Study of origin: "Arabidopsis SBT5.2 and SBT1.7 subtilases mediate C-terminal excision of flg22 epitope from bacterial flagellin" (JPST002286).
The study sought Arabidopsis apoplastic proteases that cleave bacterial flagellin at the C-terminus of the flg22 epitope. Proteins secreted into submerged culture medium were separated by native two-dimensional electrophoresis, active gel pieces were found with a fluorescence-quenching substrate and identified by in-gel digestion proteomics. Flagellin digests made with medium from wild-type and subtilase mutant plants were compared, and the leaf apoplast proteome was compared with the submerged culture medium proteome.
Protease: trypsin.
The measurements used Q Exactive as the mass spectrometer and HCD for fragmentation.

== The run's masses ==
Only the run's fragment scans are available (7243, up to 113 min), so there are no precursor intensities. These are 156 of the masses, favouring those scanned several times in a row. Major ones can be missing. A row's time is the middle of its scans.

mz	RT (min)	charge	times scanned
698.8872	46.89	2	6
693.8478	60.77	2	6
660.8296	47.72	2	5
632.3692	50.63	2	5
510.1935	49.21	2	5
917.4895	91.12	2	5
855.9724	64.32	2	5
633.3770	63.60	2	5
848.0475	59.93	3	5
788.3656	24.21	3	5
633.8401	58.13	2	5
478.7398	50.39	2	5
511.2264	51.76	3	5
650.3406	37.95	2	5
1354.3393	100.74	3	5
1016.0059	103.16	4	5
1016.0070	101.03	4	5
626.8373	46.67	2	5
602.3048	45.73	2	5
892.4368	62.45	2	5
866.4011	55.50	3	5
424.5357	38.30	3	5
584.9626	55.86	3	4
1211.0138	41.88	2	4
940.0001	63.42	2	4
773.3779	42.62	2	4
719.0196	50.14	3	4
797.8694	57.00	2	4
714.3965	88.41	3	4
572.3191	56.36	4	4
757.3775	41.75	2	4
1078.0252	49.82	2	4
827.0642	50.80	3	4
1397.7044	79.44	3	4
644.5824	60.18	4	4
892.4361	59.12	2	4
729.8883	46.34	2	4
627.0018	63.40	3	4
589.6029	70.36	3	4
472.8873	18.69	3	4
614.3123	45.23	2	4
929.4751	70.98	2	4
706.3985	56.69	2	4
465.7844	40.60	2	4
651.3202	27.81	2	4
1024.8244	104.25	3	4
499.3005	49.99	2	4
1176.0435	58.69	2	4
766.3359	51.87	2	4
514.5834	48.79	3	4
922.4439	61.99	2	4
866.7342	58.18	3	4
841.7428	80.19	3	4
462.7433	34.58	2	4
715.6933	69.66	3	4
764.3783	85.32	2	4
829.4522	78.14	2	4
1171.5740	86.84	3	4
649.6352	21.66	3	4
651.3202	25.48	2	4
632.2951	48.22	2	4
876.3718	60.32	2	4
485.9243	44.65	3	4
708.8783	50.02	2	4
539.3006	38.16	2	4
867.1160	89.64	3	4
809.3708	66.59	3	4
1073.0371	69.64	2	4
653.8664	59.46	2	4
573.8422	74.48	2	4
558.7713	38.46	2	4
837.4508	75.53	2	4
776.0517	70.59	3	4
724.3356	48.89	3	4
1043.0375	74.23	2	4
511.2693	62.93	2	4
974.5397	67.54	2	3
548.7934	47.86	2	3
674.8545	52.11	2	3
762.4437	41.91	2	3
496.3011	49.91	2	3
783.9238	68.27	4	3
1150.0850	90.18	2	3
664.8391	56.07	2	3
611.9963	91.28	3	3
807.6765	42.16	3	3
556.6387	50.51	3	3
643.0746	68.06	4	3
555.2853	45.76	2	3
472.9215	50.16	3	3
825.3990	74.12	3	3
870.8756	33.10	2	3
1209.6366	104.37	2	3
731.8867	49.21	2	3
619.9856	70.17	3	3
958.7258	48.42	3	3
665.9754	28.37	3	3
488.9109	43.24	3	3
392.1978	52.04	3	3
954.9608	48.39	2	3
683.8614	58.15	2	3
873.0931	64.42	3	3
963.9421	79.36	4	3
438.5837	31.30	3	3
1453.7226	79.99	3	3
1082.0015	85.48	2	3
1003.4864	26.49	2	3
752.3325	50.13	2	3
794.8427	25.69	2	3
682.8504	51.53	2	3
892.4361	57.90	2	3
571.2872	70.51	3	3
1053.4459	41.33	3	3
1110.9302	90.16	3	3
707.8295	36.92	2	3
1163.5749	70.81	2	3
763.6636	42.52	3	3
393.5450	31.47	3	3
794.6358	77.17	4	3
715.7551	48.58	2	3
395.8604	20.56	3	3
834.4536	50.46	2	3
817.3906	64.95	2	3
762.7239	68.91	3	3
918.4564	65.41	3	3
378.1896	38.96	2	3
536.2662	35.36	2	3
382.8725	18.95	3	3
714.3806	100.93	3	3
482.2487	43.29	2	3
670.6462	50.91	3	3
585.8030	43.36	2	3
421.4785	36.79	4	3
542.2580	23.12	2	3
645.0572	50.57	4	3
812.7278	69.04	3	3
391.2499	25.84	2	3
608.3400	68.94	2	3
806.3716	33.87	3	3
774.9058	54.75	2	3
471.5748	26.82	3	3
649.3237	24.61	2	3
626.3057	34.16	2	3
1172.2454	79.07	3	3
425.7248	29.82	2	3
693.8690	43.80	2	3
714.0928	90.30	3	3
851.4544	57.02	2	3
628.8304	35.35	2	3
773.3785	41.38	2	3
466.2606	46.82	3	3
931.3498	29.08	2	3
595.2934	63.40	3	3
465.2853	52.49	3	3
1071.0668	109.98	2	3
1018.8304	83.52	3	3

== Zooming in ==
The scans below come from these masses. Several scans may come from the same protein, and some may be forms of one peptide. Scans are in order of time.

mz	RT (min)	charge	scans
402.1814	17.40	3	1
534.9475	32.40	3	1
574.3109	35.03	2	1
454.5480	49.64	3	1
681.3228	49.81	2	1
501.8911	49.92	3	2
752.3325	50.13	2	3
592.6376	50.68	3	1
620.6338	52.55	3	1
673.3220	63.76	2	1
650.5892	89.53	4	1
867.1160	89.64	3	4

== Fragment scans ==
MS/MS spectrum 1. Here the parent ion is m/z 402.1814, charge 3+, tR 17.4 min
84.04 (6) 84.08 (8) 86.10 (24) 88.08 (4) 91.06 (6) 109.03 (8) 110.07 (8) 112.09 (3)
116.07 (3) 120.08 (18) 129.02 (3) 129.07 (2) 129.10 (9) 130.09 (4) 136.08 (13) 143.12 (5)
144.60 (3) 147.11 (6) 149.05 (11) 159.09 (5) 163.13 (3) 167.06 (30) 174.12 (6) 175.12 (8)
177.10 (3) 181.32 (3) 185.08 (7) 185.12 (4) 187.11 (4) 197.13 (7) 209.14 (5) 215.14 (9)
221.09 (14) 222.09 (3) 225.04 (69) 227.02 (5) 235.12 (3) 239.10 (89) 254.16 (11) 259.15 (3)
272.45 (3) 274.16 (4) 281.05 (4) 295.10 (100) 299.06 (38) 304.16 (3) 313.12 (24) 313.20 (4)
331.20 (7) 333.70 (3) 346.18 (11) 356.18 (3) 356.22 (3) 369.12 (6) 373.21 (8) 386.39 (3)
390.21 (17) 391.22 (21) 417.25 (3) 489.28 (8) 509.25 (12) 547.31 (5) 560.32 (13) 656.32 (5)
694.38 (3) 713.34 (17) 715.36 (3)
Peptide candidates: unknown
Some peaks fit a peptide that may have been co-isolated: RPHVGFYGNR (3+), giving y1 175.12, b2 254.16, y3 346.18, b3 391.22, y4 509.25, b5 547.31, y5 656.32, b6 694.38, y6 713.34

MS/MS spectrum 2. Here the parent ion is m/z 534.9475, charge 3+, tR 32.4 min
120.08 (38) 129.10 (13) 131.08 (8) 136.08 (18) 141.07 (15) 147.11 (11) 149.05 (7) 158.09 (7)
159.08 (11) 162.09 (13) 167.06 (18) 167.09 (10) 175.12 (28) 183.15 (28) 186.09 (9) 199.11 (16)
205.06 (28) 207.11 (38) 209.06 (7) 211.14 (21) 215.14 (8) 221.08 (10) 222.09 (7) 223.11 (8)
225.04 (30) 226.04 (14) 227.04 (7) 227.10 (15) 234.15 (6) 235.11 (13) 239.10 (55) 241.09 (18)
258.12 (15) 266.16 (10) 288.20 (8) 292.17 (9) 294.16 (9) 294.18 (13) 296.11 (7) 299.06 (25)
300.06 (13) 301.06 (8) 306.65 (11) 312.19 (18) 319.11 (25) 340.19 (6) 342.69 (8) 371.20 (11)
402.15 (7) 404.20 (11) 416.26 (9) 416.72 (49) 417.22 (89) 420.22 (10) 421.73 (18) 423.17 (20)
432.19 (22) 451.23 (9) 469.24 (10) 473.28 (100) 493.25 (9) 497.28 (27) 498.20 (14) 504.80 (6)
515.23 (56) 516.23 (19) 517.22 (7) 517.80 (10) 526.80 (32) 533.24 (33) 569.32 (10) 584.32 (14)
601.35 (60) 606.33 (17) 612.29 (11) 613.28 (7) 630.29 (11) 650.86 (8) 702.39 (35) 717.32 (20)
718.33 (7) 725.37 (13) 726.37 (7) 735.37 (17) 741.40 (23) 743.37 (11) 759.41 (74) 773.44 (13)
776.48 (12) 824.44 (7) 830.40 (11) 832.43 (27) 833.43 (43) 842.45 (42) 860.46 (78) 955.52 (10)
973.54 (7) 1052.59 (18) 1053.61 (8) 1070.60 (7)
Peptide candidates:
  M[Oxidation]GNITPLTGTQGQIR - 99%
From: Peroxidase 32 (PER32, Q9LHB9, Arabidopsis thaliana)
Assignments:
ion	m/z
y1	175.12
y2	288.20
y3	416.26
y4	473.28
y5	601.35
y6	702.39
y7	759.41
y8	860.46
y9	973.54
y10	1070.60
b2	205.06
b3	319.11
b4	432.19
b5	533.24
b6	630.29
b7	743.37
y1-NH3	158.09
y5-NH3	584.32
y6-H2O²⁺	342.69
y7-H2O	741.40
y7-H2O²⁺	371.20
y8-H2O	842.45
y8-H2O²⁺	421.73
y10-H2O	1052.59
y10-H2O²⁺	526.80
b2-CH4SO	141.07
b5-CH4SO	469.24
b5-H2O	515.23
b6-H2O	612.29
b7-H2O	725.37
a4	404.20
int. TG-CO	131.08
int. TG	159.08
int. PL-CO	183.15
int. QG	186.09
int. TP	199.11
int. PL	211.14
int. IT	215.14
int. ITP-H2O	294.18
int. ITP	312.19
Apparently also in the isolation window: FSPEIC[Carbamidomethyl]VSK (2+), giving y1 147.11, y2 234.15, b2 235.11, y4 493.25, y5 606.33, y6 735.37, y7 832.43

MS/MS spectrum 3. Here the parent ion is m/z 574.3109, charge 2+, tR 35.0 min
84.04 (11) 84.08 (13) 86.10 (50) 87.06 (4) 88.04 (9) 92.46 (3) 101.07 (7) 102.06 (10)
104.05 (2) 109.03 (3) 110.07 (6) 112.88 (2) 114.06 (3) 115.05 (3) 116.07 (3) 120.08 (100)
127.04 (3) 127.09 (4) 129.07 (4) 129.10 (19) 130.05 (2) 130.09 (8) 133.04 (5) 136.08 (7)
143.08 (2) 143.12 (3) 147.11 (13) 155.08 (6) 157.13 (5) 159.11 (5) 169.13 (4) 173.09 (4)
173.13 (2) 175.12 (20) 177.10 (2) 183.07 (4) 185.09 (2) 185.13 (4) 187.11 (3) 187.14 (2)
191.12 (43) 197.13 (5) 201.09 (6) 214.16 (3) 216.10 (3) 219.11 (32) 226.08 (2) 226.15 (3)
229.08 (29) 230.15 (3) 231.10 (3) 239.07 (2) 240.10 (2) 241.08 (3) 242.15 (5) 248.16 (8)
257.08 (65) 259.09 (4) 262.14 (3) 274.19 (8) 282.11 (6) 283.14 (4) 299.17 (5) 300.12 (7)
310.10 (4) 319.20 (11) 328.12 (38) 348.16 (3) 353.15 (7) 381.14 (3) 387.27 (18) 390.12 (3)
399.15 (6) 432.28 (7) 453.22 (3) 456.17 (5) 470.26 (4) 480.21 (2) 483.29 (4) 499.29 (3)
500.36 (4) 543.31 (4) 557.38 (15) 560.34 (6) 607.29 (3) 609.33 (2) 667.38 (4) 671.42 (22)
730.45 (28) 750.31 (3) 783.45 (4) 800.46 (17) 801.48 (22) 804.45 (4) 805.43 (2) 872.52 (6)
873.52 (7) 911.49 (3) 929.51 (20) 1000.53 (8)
Peptide candidates:
  FAEENGILVR - 99%
From: Endo-1,4-beta-xylanase 5 (XYN5, A0A1P8B8F8, Arabidopsis thaliana)
Assignments:
ion	m/z
y1	175.12
y2	274.19
y3	387.27
y4	500.36
y5	557.38
y6	671.42
y7	800.46
y8	929.51
b2	219.11
b3	348.16
a2	191.12
imm. E-H2O	84.04
imm. L/I	86.10
imm. N	87.06
imm. E	102.06
imm. F	120.08

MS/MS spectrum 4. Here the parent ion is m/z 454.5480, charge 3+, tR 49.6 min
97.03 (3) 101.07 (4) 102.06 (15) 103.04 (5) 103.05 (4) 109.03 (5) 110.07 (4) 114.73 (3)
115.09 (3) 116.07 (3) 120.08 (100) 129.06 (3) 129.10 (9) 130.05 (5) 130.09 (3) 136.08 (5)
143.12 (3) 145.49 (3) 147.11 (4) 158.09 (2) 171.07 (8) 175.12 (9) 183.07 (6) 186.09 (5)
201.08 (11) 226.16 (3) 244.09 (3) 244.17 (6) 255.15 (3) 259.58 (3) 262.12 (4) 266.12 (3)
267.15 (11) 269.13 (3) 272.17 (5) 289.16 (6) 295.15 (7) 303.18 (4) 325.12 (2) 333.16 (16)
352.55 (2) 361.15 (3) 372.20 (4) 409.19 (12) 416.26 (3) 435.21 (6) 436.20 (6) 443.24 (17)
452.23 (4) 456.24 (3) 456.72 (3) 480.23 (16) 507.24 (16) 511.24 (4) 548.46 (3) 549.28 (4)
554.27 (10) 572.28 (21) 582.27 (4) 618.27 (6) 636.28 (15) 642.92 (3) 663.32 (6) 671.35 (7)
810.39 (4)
Peptide candidates:
  FFNAFVEAM[Oxidation]NR - 99%
From: Peroxidase 32 (PER32, Q9LHB9, Arabidopsis thaliana) (or a close relative)
Assignments:
ion	m/z
y1	175.12
y2	289.16
y3	436.20
y4	507.24
y5	636.28
b2	295.15
b3	409.19
b4	480.23
y1-NH3	158.09
y3-CH4SO	372.20
y4-CH4SO	443.24
y5-CH4SO	572.28
y5-H2O	618.27
y6-CH4SO	671.35
a2	267.15
a4	452.23
int. NA	186.09
int. FN	262.12
int. FNA	333.16
imm. E	102.06
imm. F	120.08

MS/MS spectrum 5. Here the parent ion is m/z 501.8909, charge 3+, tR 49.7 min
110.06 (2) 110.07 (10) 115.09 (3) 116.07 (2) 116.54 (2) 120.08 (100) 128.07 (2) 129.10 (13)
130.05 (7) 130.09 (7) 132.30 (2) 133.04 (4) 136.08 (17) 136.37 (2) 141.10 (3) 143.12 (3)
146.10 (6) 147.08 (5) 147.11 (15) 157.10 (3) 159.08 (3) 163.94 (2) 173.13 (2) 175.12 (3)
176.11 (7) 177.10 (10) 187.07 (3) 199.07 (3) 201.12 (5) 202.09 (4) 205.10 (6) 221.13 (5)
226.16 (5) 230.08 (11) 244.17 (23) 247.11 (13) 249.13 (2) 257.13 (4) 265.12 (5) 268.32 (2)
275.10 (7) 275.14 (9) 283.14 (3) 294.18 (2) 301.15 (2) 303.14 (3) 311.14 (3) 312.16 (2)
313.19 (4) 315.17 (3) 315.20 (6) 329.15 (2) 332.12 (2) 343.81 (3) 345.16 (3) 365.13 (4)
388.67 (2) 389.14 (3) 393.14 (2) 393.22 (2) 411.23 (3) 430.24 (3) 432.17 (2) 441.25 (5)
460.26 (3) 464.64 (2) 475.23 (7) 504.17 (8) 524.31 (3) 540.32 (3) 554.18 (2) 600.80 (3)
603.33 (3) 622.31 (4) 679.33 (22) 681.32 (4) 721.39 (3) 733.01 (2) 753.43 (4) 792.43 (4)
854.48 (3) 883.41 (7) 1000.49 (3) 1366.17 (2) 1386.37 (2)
Peptide candidates:
  EYGGDVGFGFC[Carbamidomethyl]APK - 99%
From: Defensin-like protein 196 (ATTI4, Q8RYE7, Arabidopsis thaliana)
Assignments:
ion	m/z
y1	147.11
y2	244.17
y3	315.20
y4	475.23
y5	622.31
y6	679.33
y8	883.41
y1-H2O	129.10
y1-NH3	130.09
y2-H2O	226.16
b2-H2O	275.10
b3-H2O	332.12
b4-H2O	389.14
b5-H2O	504.17
a2	265.12
int. VG	157.10
int. GF-CO	177.10
int. GF	205.10
int. GGD	230.08
int. GGDV	329.15
int. GFC[Carbamidomethyl]	365.13
int. YGGD	393.14
imm. F	120.08
imm. C(cam)	133.04
imm. Y	136.08

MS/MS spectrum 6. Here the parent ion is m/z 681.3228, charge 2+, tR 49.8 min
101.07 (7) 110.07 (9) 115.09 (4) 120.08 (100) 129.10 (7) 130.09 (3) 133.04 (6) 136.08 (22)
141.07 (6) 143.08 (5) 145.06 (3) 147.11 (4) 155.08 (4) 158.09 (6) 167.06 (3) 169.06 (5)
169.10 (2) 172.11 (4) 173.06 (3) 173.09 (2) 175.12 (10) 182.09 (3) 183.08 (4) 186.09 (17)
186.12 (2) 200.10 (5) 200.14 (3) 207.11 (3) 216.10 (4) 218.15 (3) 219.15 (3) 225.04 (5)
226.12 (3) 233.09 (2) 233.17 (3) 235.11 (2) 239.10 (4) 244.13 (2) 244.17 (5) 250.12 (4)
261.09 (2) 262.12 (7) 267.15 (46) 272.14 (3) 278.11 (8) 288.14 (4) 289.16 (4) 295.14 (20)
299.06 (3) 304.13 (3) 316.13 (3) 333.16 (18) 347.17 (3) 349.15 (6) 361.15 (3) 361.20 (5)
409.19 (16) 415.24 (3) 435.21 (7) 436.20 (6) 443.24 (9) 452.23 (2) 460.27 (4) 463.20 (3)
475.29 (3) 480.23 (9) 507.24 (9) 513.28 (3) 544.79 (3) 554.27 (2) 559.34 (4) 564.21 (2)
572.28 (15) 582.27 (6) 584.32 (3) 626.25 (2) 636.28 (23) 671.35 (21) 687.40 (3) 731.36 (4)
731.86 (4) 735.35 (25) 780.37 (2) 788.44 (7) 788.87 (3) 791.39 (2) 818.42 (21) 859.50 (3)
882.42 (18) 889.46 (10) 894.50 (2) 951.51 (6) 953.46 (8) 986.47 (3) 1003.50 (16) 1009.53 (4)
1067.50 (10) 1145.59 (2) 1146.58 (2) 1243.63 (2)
The same neutral mass as scan 4, in a different charge state and at about the same time. Shared peaks include scan 4's b2, b3, b4, y1, y2, y3, y4 and y5.
Peptide candidates:
  FFNAFVEAM[Oxidation]NR - 90%
From: Peroxidase 32 (PER32, Q9LHB9, Arabidopsis thaliana) (or a close relative)
Assignments:
ion	m/z
y1	175.12
y2	289.16
y3	436.20
y4	507.24
y5	636.28
y6	735.35
y7	882.42
y8	953.46
y9	1067.50
b2	295.14
b3	409.19
b4	480.23
y1-NH3	158.09
y2-NH3	272.14
y4-CH4SO	443.24
y5-CH4SO	572.28
y6-CH4SO	671.35
y7-CH4SO	818.42
y8-CH4SO	889.46
y9-CH4SO	1003.50
b4-NH3	463.20
a2	267.15
a4	452.23
int. NA	186.09
int. FN	262.12
int. FNA	333.16
imm. F	120.08

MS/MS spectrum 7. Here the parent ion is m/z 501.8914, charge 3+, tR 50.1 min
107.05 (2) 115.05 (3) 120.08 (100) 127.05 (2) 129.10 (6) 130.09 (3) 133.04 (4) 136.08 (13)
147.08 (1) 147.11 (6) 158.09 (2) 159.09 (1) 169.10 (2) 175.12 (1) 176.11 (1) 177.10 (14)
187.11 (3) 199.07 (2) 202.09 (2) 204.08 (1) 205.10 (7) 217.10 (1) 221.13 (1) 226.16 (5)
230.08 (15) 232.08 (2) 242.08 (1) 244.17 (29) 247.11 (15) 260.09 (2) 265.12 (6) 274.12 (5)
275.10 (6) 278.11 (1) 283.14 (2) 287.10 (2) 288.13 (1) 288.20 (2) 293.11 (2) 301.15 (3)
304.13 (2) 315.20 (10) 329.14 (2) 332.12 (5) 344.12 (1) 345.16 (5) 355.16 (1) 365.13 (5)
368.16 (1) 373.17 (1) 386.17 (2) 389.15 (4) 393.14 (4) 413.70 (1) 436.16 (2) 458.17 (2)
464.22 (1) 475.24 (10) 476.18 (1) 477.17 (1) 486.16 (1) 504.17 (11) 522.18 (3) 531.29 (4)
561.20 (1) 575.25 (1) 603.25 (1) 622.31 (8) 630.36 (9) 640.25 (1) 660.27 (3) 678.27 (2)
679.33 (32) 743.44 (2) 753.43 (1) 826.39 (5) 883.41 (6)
The same precursor as scan 5 and at about the same time. Shared peaks include scan 5's y1, y2, y3, y4, y5, y6 and y8.
Peptide candidates:
  EYGGDVGFGFC[Carbamidomethyl]APK - 99%
From: Defensin-like protein 196 (ATTI4, Q8RYE7, Arabidopsis thaliana)
Assignments:
ion	m/z
y1	147.11
y2	244.17
y3	315.20
y4	475.24
y5	622.31
y6	679.33
y7	826.39
y7²⁺	413.70
y8	883.41
b2	293.11
b5	522.18
b7	678.27
y1-H2O	129.10
y1-NH3	130.09
y2-H2O	226.16
b2-H2O	275.10
b3-H2O	332.12
b4-H2O	389.15
b5-H2O	504.17
b6-H2O	603.25
b7-H2O	660.27
a2	265.12
int. GG	115.05
int. AP	169.10
int. GF-CO	177.10
int. C[Carbamidomethyl]A-CO	204.08
int. GF	205.10
int. GGD	230.08
int. C[Carbamidomethyl]A	232.08
int. YGG	278.11
int. GGDV	329.14
int. GFC[Carbamidomethyl]	365.13
int. YGGD	393.14
int. GFC[Carbamidomethyl]A	436.16
imm. F	120.08
imm. C(cam)	133.04
imm. Y	136.08

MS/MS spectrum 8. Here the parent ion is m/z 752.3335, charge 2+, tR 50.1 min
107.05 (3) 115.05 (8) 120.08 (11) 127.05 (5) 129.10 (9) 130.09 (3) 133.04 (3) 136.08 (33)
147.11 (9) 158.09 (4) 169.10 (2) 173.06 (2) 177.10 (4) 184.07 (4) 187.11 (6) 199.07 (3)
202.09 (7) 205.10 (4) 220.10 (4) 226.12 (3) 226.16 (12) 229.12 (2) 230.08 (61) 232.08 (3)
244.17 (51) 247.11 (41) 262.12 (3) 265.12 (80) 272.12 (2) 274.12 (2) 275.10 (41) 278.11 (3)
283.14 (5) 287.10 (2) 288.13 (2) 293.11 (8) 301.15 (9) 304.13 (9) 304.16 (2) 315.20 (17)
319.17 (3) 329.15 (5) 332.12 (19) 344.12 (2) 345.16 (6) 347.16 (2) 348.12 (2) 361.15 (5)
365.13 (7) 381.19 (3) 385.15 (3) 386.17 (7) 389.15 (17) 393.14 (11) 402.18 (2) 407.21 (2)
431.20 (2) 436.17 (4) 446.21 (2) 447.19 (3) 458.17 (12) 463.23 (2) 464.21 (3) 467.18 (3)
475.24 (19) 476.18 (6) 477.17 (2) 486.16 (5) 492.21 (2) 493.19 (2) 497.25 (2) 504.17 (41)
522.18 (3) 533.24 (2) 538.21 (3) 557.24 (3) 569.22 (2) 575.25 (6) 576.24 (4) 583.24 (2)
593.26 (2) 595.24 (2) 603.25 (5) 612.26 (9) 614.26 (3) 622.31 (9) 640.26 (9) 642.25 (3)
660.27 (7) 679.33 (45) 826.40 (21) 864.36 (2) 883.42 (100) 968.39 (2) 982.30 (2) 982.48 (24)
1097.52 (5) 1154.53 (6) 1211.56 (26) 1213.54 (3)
The same neutral mass as scan 7, at another charge and at about the same time. Recurring here: that scan's b5, y1, y2, y3, y4, y6, y7 and y8.
Peptide candidates:
  EYGGDVGFGFC[Carbamidomethyl]APK - 99%
From: Defensin-like protein 196 (ATTI4, Q8RYE7, Arabidopsis thaliana)
Assignments:
ion	m/z
y1	147.11
y2	244.17
y3	315.20
y4	475.24
y6	679.33
y7	826.40
y8	883.42
y9	982.48
y10	1097.52
y11	1154.53
y12	1211.56
b2	293.11
b5	522.18
y1-H2O	129.10
y1-NH3	130.09
y2-H2O	226.16
b2-H2O	275.10
b3-H2O	332.12
b4-H2O	389.15
b5-H2O	504.17
b6-H2O	603.25
b7-H2O	660.27
b9-H2O	864.36
a2	265.12
int. GG	115.05
int. AP	169.10
int. GD	173.06
int. GF-CO	177.10
int. GF	205.10
int. GGD	230.08
int. C[Carbamidomethyl]A	232.08
int. GFG	262.12
int. GDV	272.12
int. YGG	278.11
int. GGDV	329.15
int. GFC[Carbamidomethyl]	365.13
int. YGGD	393.14
int. GFC[Carbamidomethyl]A	436.17
imm. F	120.08
imm. C(cam)	133.04
imm. Y	136.08

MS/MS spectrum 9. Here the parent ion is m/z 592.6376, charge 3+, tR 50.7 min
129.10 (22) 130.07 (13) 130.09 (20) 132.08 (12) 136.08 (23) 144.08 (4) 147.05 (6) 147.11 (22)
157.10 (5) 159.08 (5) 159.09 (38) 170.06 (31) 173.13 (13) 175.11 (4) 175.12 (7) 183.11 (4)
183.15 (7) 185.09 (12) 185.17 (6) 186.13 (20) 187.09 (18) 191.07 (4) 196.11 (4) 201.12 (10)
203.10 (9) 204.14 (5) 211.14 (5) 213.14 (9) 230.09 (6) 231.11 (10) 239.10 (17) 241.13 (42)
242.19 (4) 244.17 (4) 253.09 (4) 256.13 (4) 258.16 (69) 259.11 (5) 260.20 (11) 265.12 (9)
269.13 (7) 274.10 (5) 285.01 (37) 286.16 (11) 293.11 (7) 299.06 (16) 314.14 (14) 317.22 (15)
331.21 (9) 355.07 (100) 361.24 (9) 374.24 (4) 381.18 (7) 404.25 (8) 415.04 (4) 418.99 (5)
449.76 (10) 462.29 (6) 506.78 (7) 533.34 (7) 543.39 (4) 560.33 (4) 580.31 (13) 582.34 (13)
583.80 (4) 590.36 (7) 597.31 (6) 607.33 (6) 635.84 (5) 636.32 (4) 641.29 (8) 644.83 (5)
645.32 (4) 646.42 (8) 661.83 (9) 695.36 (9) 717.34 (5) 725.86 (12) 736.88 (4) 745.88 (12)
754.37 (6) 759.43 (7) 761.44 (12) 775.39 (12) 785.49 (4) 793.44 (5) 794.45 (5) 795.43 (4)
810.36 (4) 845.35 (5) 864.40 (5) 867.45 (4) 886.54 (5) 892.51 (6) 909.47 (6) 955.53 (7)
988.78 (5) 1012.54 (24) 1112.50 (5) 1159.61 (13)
Peptide candidates:
  WVTTEFGGHDIATTLK - 99%
From: 2-oxoglutarate dehydrogenase, mitochondrial (AT9943_LOCUS23167, A0A7G2FPY4, Arabidopsis thaliana)
Assignments:
ion	m/z
y1	147.11
y2	260.20
y3	361.24
y4	462.29
y6	646.42
y7	761.44
y8²⁺	449.76
y9	955.53
y10	1012.54
y10²⁺	506.78
y11	1159.61
y11²⁺	580.31
y12²⁺	644.83
y13²⁺	695.36
y14²⁺	745.88
b2	286.16
y1-H2O	129.10
y1-NH3	130.09
y2-H2O	242.19
y12-NH3²⁺	636.32
a2	258.16
imm. W	159.09

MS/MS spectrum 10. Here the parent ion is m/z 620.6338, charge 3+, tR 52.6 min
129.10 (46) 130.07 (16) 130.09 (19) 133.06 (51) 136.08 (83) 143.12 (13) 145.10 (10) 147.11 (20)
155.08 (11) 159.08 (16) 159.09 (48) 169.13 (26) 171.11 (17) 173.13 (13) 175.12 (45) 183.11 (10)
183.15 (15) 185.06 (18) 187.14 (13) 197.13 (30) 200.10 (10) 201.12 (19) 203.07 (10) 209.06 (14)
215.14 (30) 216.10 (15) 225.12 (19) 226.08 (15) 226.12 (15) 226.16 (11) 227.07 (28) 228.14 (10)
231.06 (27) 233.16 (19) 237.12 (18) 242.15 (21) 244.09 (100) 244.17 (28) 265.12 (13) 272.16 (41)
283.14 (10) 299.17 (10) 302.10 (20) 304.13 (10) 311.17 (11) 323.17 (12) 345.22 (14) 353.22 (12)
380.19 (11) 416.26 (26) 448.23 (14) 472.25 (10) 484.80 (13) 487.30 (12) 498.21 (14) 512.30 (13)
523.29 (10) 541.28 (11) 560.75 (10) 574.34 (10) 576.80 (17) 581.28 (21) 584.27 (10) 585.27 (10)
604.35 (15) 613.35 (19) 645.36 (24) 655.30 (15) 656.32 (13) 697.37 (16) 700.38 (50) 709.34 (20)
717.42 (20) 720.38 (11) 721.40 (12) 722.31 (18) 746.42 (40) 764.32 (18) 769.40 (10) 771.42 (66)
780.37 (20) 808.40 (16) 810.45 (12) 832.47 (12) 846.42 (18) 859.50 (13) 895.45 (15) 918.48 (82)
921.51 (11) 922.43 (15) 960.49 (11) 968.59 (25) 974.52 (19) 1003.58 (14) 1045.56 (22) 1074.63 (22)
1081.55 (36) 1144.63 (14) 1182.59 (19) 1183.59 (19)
Peptide candidates:
  DQIGTYTYFASTSLHR - 99%
From: Sks15 (AXX17_At4g42330, A0A178UTS2, Arabidopsis thaliana)
Assignments:
ion	m/z
y1	175.12
y4	512.30
y5	613.35
y6	700.38
y7	771.42
y8	918.48
y9	1081.55
y9²⁺	541.28
y10	1182.59
b2	244.09
b2-H2O	226.08
b2-NH3	227.07
a2	216.10
int. IGT	272.16
int. QIG	299.17
imm. Y	136.08
y10 13C	1183.59

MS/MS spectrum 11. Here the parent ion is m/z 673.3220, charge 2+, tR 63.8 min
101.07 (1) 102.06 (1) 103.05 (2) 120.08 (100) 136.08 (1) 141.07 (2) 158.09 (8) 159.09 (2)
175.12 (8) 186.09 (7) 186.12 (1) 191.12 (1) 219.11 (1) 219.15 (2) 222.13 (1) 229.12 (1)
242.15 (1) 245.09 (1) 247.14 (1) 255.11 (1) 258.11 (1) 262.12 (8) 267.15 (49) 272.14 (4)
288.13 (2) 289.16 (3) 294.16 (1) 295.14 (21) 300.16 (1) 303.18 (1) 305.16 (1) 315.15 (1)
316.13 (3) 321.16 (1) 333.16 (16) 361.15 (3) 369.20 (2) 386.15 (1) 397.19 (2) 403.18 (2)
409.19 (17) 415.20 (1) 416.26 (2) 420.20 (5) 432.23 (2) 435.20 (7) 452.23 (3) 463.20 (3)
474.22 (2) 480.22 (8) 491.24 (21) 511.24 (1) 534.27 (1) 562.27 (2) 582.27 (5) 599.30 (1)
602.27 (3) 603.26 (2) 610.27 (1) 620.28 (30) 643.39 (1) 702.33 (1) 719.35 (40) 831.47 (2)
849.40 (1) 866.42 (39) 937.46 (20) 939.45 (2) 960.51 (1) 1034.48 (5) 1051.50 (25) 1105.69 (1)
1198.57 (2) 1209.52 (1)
Compared with scan 4, the neutral mass is about 15.99 Da lighter. Shared peaks include that scan's b2, b3, b4, y1 and y2. Shifted by that mass: that scan's y3 to 420.20, y4 to 491.24, y5 to 620.28.
Peptide candidates:
  FFNAFVEAMNR - 99%
From: Peroxidase 32 (PER32, Q9LHB9, Arabidopsis thaliana) (or a close relative)
Assignments:
ion	m/z
y1	175.12
y2	289.16
y3	420.20
y4	491.24
y5	620.28
y6	719.35
y7	866.42
y8	937.46
y9	1051.50
y10	1198.57
b2	295.14
b3	409.19
b4	480.22
y1-NH3	158.09
y2-NH3	272.14
y3-NH3	403.18
y4-NH3	474.22
y5-H2O	602.27
y5-NH3	603.26
y6-NH3	702.33
y7-NH3	849.40
y9-NH3	1034.48
b4-NH3	463.20
b5-NH3	610.27
a2	267.15
a4	452.23
int. NA	186.09
int. AF-CO	191.12
int. AF	219.11
int. FV-CO	219.15
int. VE	229.12
int. FV	247.14
int. FN	262.12
int. VEA	300.16
int. FNA	333.16
int. NAFV	432.23
imm. E	102.06
imm. F	120.08

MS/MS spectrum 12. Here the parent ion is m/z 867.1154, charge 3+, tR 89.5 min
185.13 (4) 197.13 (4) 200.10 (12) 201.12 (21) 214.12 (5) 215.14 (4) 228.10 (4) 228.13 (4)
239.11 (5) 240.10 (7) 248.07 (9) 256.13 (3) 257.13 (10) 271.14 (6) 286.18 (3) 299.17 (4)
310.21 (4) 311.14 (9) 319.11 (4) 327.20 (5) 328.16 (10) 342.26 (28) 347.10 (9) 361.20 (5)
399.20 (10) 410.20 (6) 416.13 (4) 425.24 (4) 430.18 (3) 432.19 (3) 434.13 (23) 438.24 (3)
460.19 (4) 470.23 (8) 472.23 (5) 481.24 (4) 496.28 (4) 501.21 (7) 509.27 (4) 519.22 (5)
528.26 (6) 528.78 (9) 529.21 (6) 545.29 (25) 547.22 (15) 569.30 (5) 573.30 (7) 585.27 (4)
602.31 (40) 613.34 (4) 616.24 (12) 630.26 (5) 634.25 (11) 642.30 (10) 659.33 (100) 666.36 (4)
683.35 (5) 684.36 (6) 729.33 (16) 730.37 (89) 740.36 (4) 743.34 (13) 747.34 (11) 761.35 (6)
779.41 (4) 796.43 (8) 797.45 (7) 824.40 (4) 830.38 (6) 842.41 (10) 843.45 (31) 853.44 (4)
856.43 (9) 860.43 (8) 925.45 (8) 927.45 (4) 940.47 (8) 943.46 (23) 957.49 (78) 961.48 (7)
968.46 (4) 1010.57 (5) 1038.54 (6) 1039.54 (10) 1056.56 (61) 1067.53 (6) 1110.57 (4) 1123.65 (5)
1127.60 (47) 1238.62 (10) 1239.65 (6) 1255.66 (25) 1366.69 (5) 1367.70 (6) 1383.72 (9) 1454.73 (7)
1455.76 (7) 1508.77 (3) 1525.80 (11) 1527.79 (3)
Peptide candidates:
  TVSC[Carbamidomethyl]ADILTIAAQQAVNLAGGPSWR - 99%
From: Peroxidase 32 (PER32, Q9LHB9, Arabidopsis thaliana)
Assignments:
ion	m/z
y2	361.20
y4	545.29
y5	602.31
y6	659.33
y7	730.37
y8	843.45
y9	957.49
y10	1056.56
y11	1127.60
y12	1255.66
y13	1383.72
y15	1525.80
b2	201.12
b5	519.22
b6	634.25
b7	747.34
b8	860.43
b9	961.48
y4-NH3	528.26
y5-NH3	585.27
y6-NH3	642.30
y9-NH3	940.47
y10-H2O	1038.54
y10-NH3	1039.54
y11-NH3	1110.57
y12-NH3	1238.62
y13-NH3	1366.69
y13-H2O²⁺	683.35
y15-NH3	1508.77
b4-H2O	430.18
b5-H2O	501.21
b6-H2O	616.24
b7-H2O	729.33
b8-H2O	842.41
b9-H2O	943.46
int. IA	185.13
int. LT-H2O	197.13
int. AQ	200.10
int. VN	214.12
int. LT	215.14
int. NL	228.13
int. SC[Carbamidomethyl]	248.07
int. QQ	257.13
int. AAQ	271.14
int. TIA	286.18
int. QAV	299.17
int. SC[Carbamidomethyl]A	319.11
int. VNL	327.20
int. AQQ	328.16
int. C[Carbamidomethyl]AD	347.10
int. AAQQ	399.20
int. SC[Carbamidomethyl]AD	434.13
int. C[Carbamidomethyl]ADI	460.19
y13-NH3 13C	1367.70

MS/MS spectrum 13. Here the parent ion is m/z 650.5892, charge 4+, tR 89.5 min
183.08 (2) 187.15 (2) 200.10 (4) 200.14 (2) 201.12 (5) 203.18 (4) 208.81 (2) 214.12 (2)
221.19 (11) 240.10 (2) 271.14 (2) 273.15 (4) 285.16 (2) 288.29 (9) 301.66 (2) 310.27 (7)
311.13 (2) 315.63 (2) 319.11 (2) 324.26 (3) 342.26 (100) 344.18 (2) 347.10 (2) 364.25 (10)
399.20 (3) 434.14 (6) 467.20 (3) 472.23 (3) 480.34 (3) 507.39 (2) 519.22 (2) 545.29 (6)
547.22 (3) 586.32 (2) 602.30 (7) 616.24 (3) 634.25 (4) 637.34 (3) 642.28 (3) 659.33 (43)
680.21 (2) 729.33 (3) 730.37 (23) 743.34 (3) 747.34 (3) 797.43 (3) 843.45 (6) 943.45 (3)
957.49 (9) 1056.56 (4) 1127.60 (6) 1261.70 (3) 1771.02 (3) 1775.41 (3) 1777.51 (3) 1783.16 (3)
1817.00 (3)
Same neutral mass as scan 12, at another charge and at about the same time. Recurring here: scan 12's y4, y5, y6, y7, y8, y9, y10 and y11.
Peptide candidates:
  TVSC[Carbamidomethyl]ADILTIAAQQAVNLAGGPSWR - 99%
From: Peroxidase 32 (PER32, Q9LHB9, Arabidopsis thaliana)
Assignments:
ion	m/z
y4	545.29
y4²⁺	273.15
y5	602.30
y5²⁺	301.66
y6	659.33
y7	730.37
y8	843.45
y9	957.49
y10	1056.56
y11	1127.60
b2	201.12
b5	519.22
b6	634.25
b7	747.34
y2-NH3	344.18
b6-H2O	616.24
b7-H2O	729.33
b9-H2O	943.45
int. AAQ	271.14
int. AVN	285.16
int. SC[Carbamidomethyl]A	319.11
int. C[Carbamidomethyl]AD	347.10
int. AAQQ	399.20
int. SC[Carbamidomethyl]AD	434.14

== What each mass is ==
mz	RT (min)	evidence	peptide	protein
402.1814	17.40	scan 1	not assigned	-
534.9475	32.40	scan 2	M[Oxidation]GNITPLTGTQGQIR	PER32
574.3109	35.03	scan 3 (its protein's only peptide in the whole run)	FAEENGILVR	XYN5 (rests on one peptide)
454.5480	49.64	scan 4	FFNAFVEAM[Oxidation]NR	PER32 (or a close relative)
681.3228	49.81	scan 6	FFNAFVEAM[Oxidation]NR	PER32 (or a close relative)
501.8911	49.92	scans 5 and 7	EYGGDVGFGFC[Carbamidomethyl]APK	ATTI4
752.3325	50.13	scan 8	EYGGDVGFGFC[Carbamidomethyl]APK	ATTI4
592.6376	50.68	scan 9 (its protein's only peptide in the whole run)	WVTTEFGGHDIATTLK	2-oxoglutarate dehydrogenase, mitochondrial (A0A7G2FPY4) (rests on one peptide)
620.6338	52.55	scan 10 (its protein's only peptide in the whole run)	DQIGTYTYFASTSLHR	Sks15 (A0A178UTS2) (rests on one peptide)
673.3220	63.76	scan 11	FFNAFVEAMNR	PER32 (or a close relative)
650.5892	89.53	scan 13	TVSC[Carbamidomethyl]ADILTIAAQQAVNLAGGPSWR	PER32
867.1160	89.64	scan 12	TVSC[Carbamidomethyl]ADILTIAAQQAVNLAGGPSWR	PER32

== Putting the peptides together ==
- Scans 2, 4, 6, 11, 12 and 13: 3 peptides of Peroxidase 32 (PER32, Q9LHB9, Arabidopsis thaliana). These scans cover residues 123-147 and 302-327 of its 352 residues. 1 of the peptides could also come from a close relative.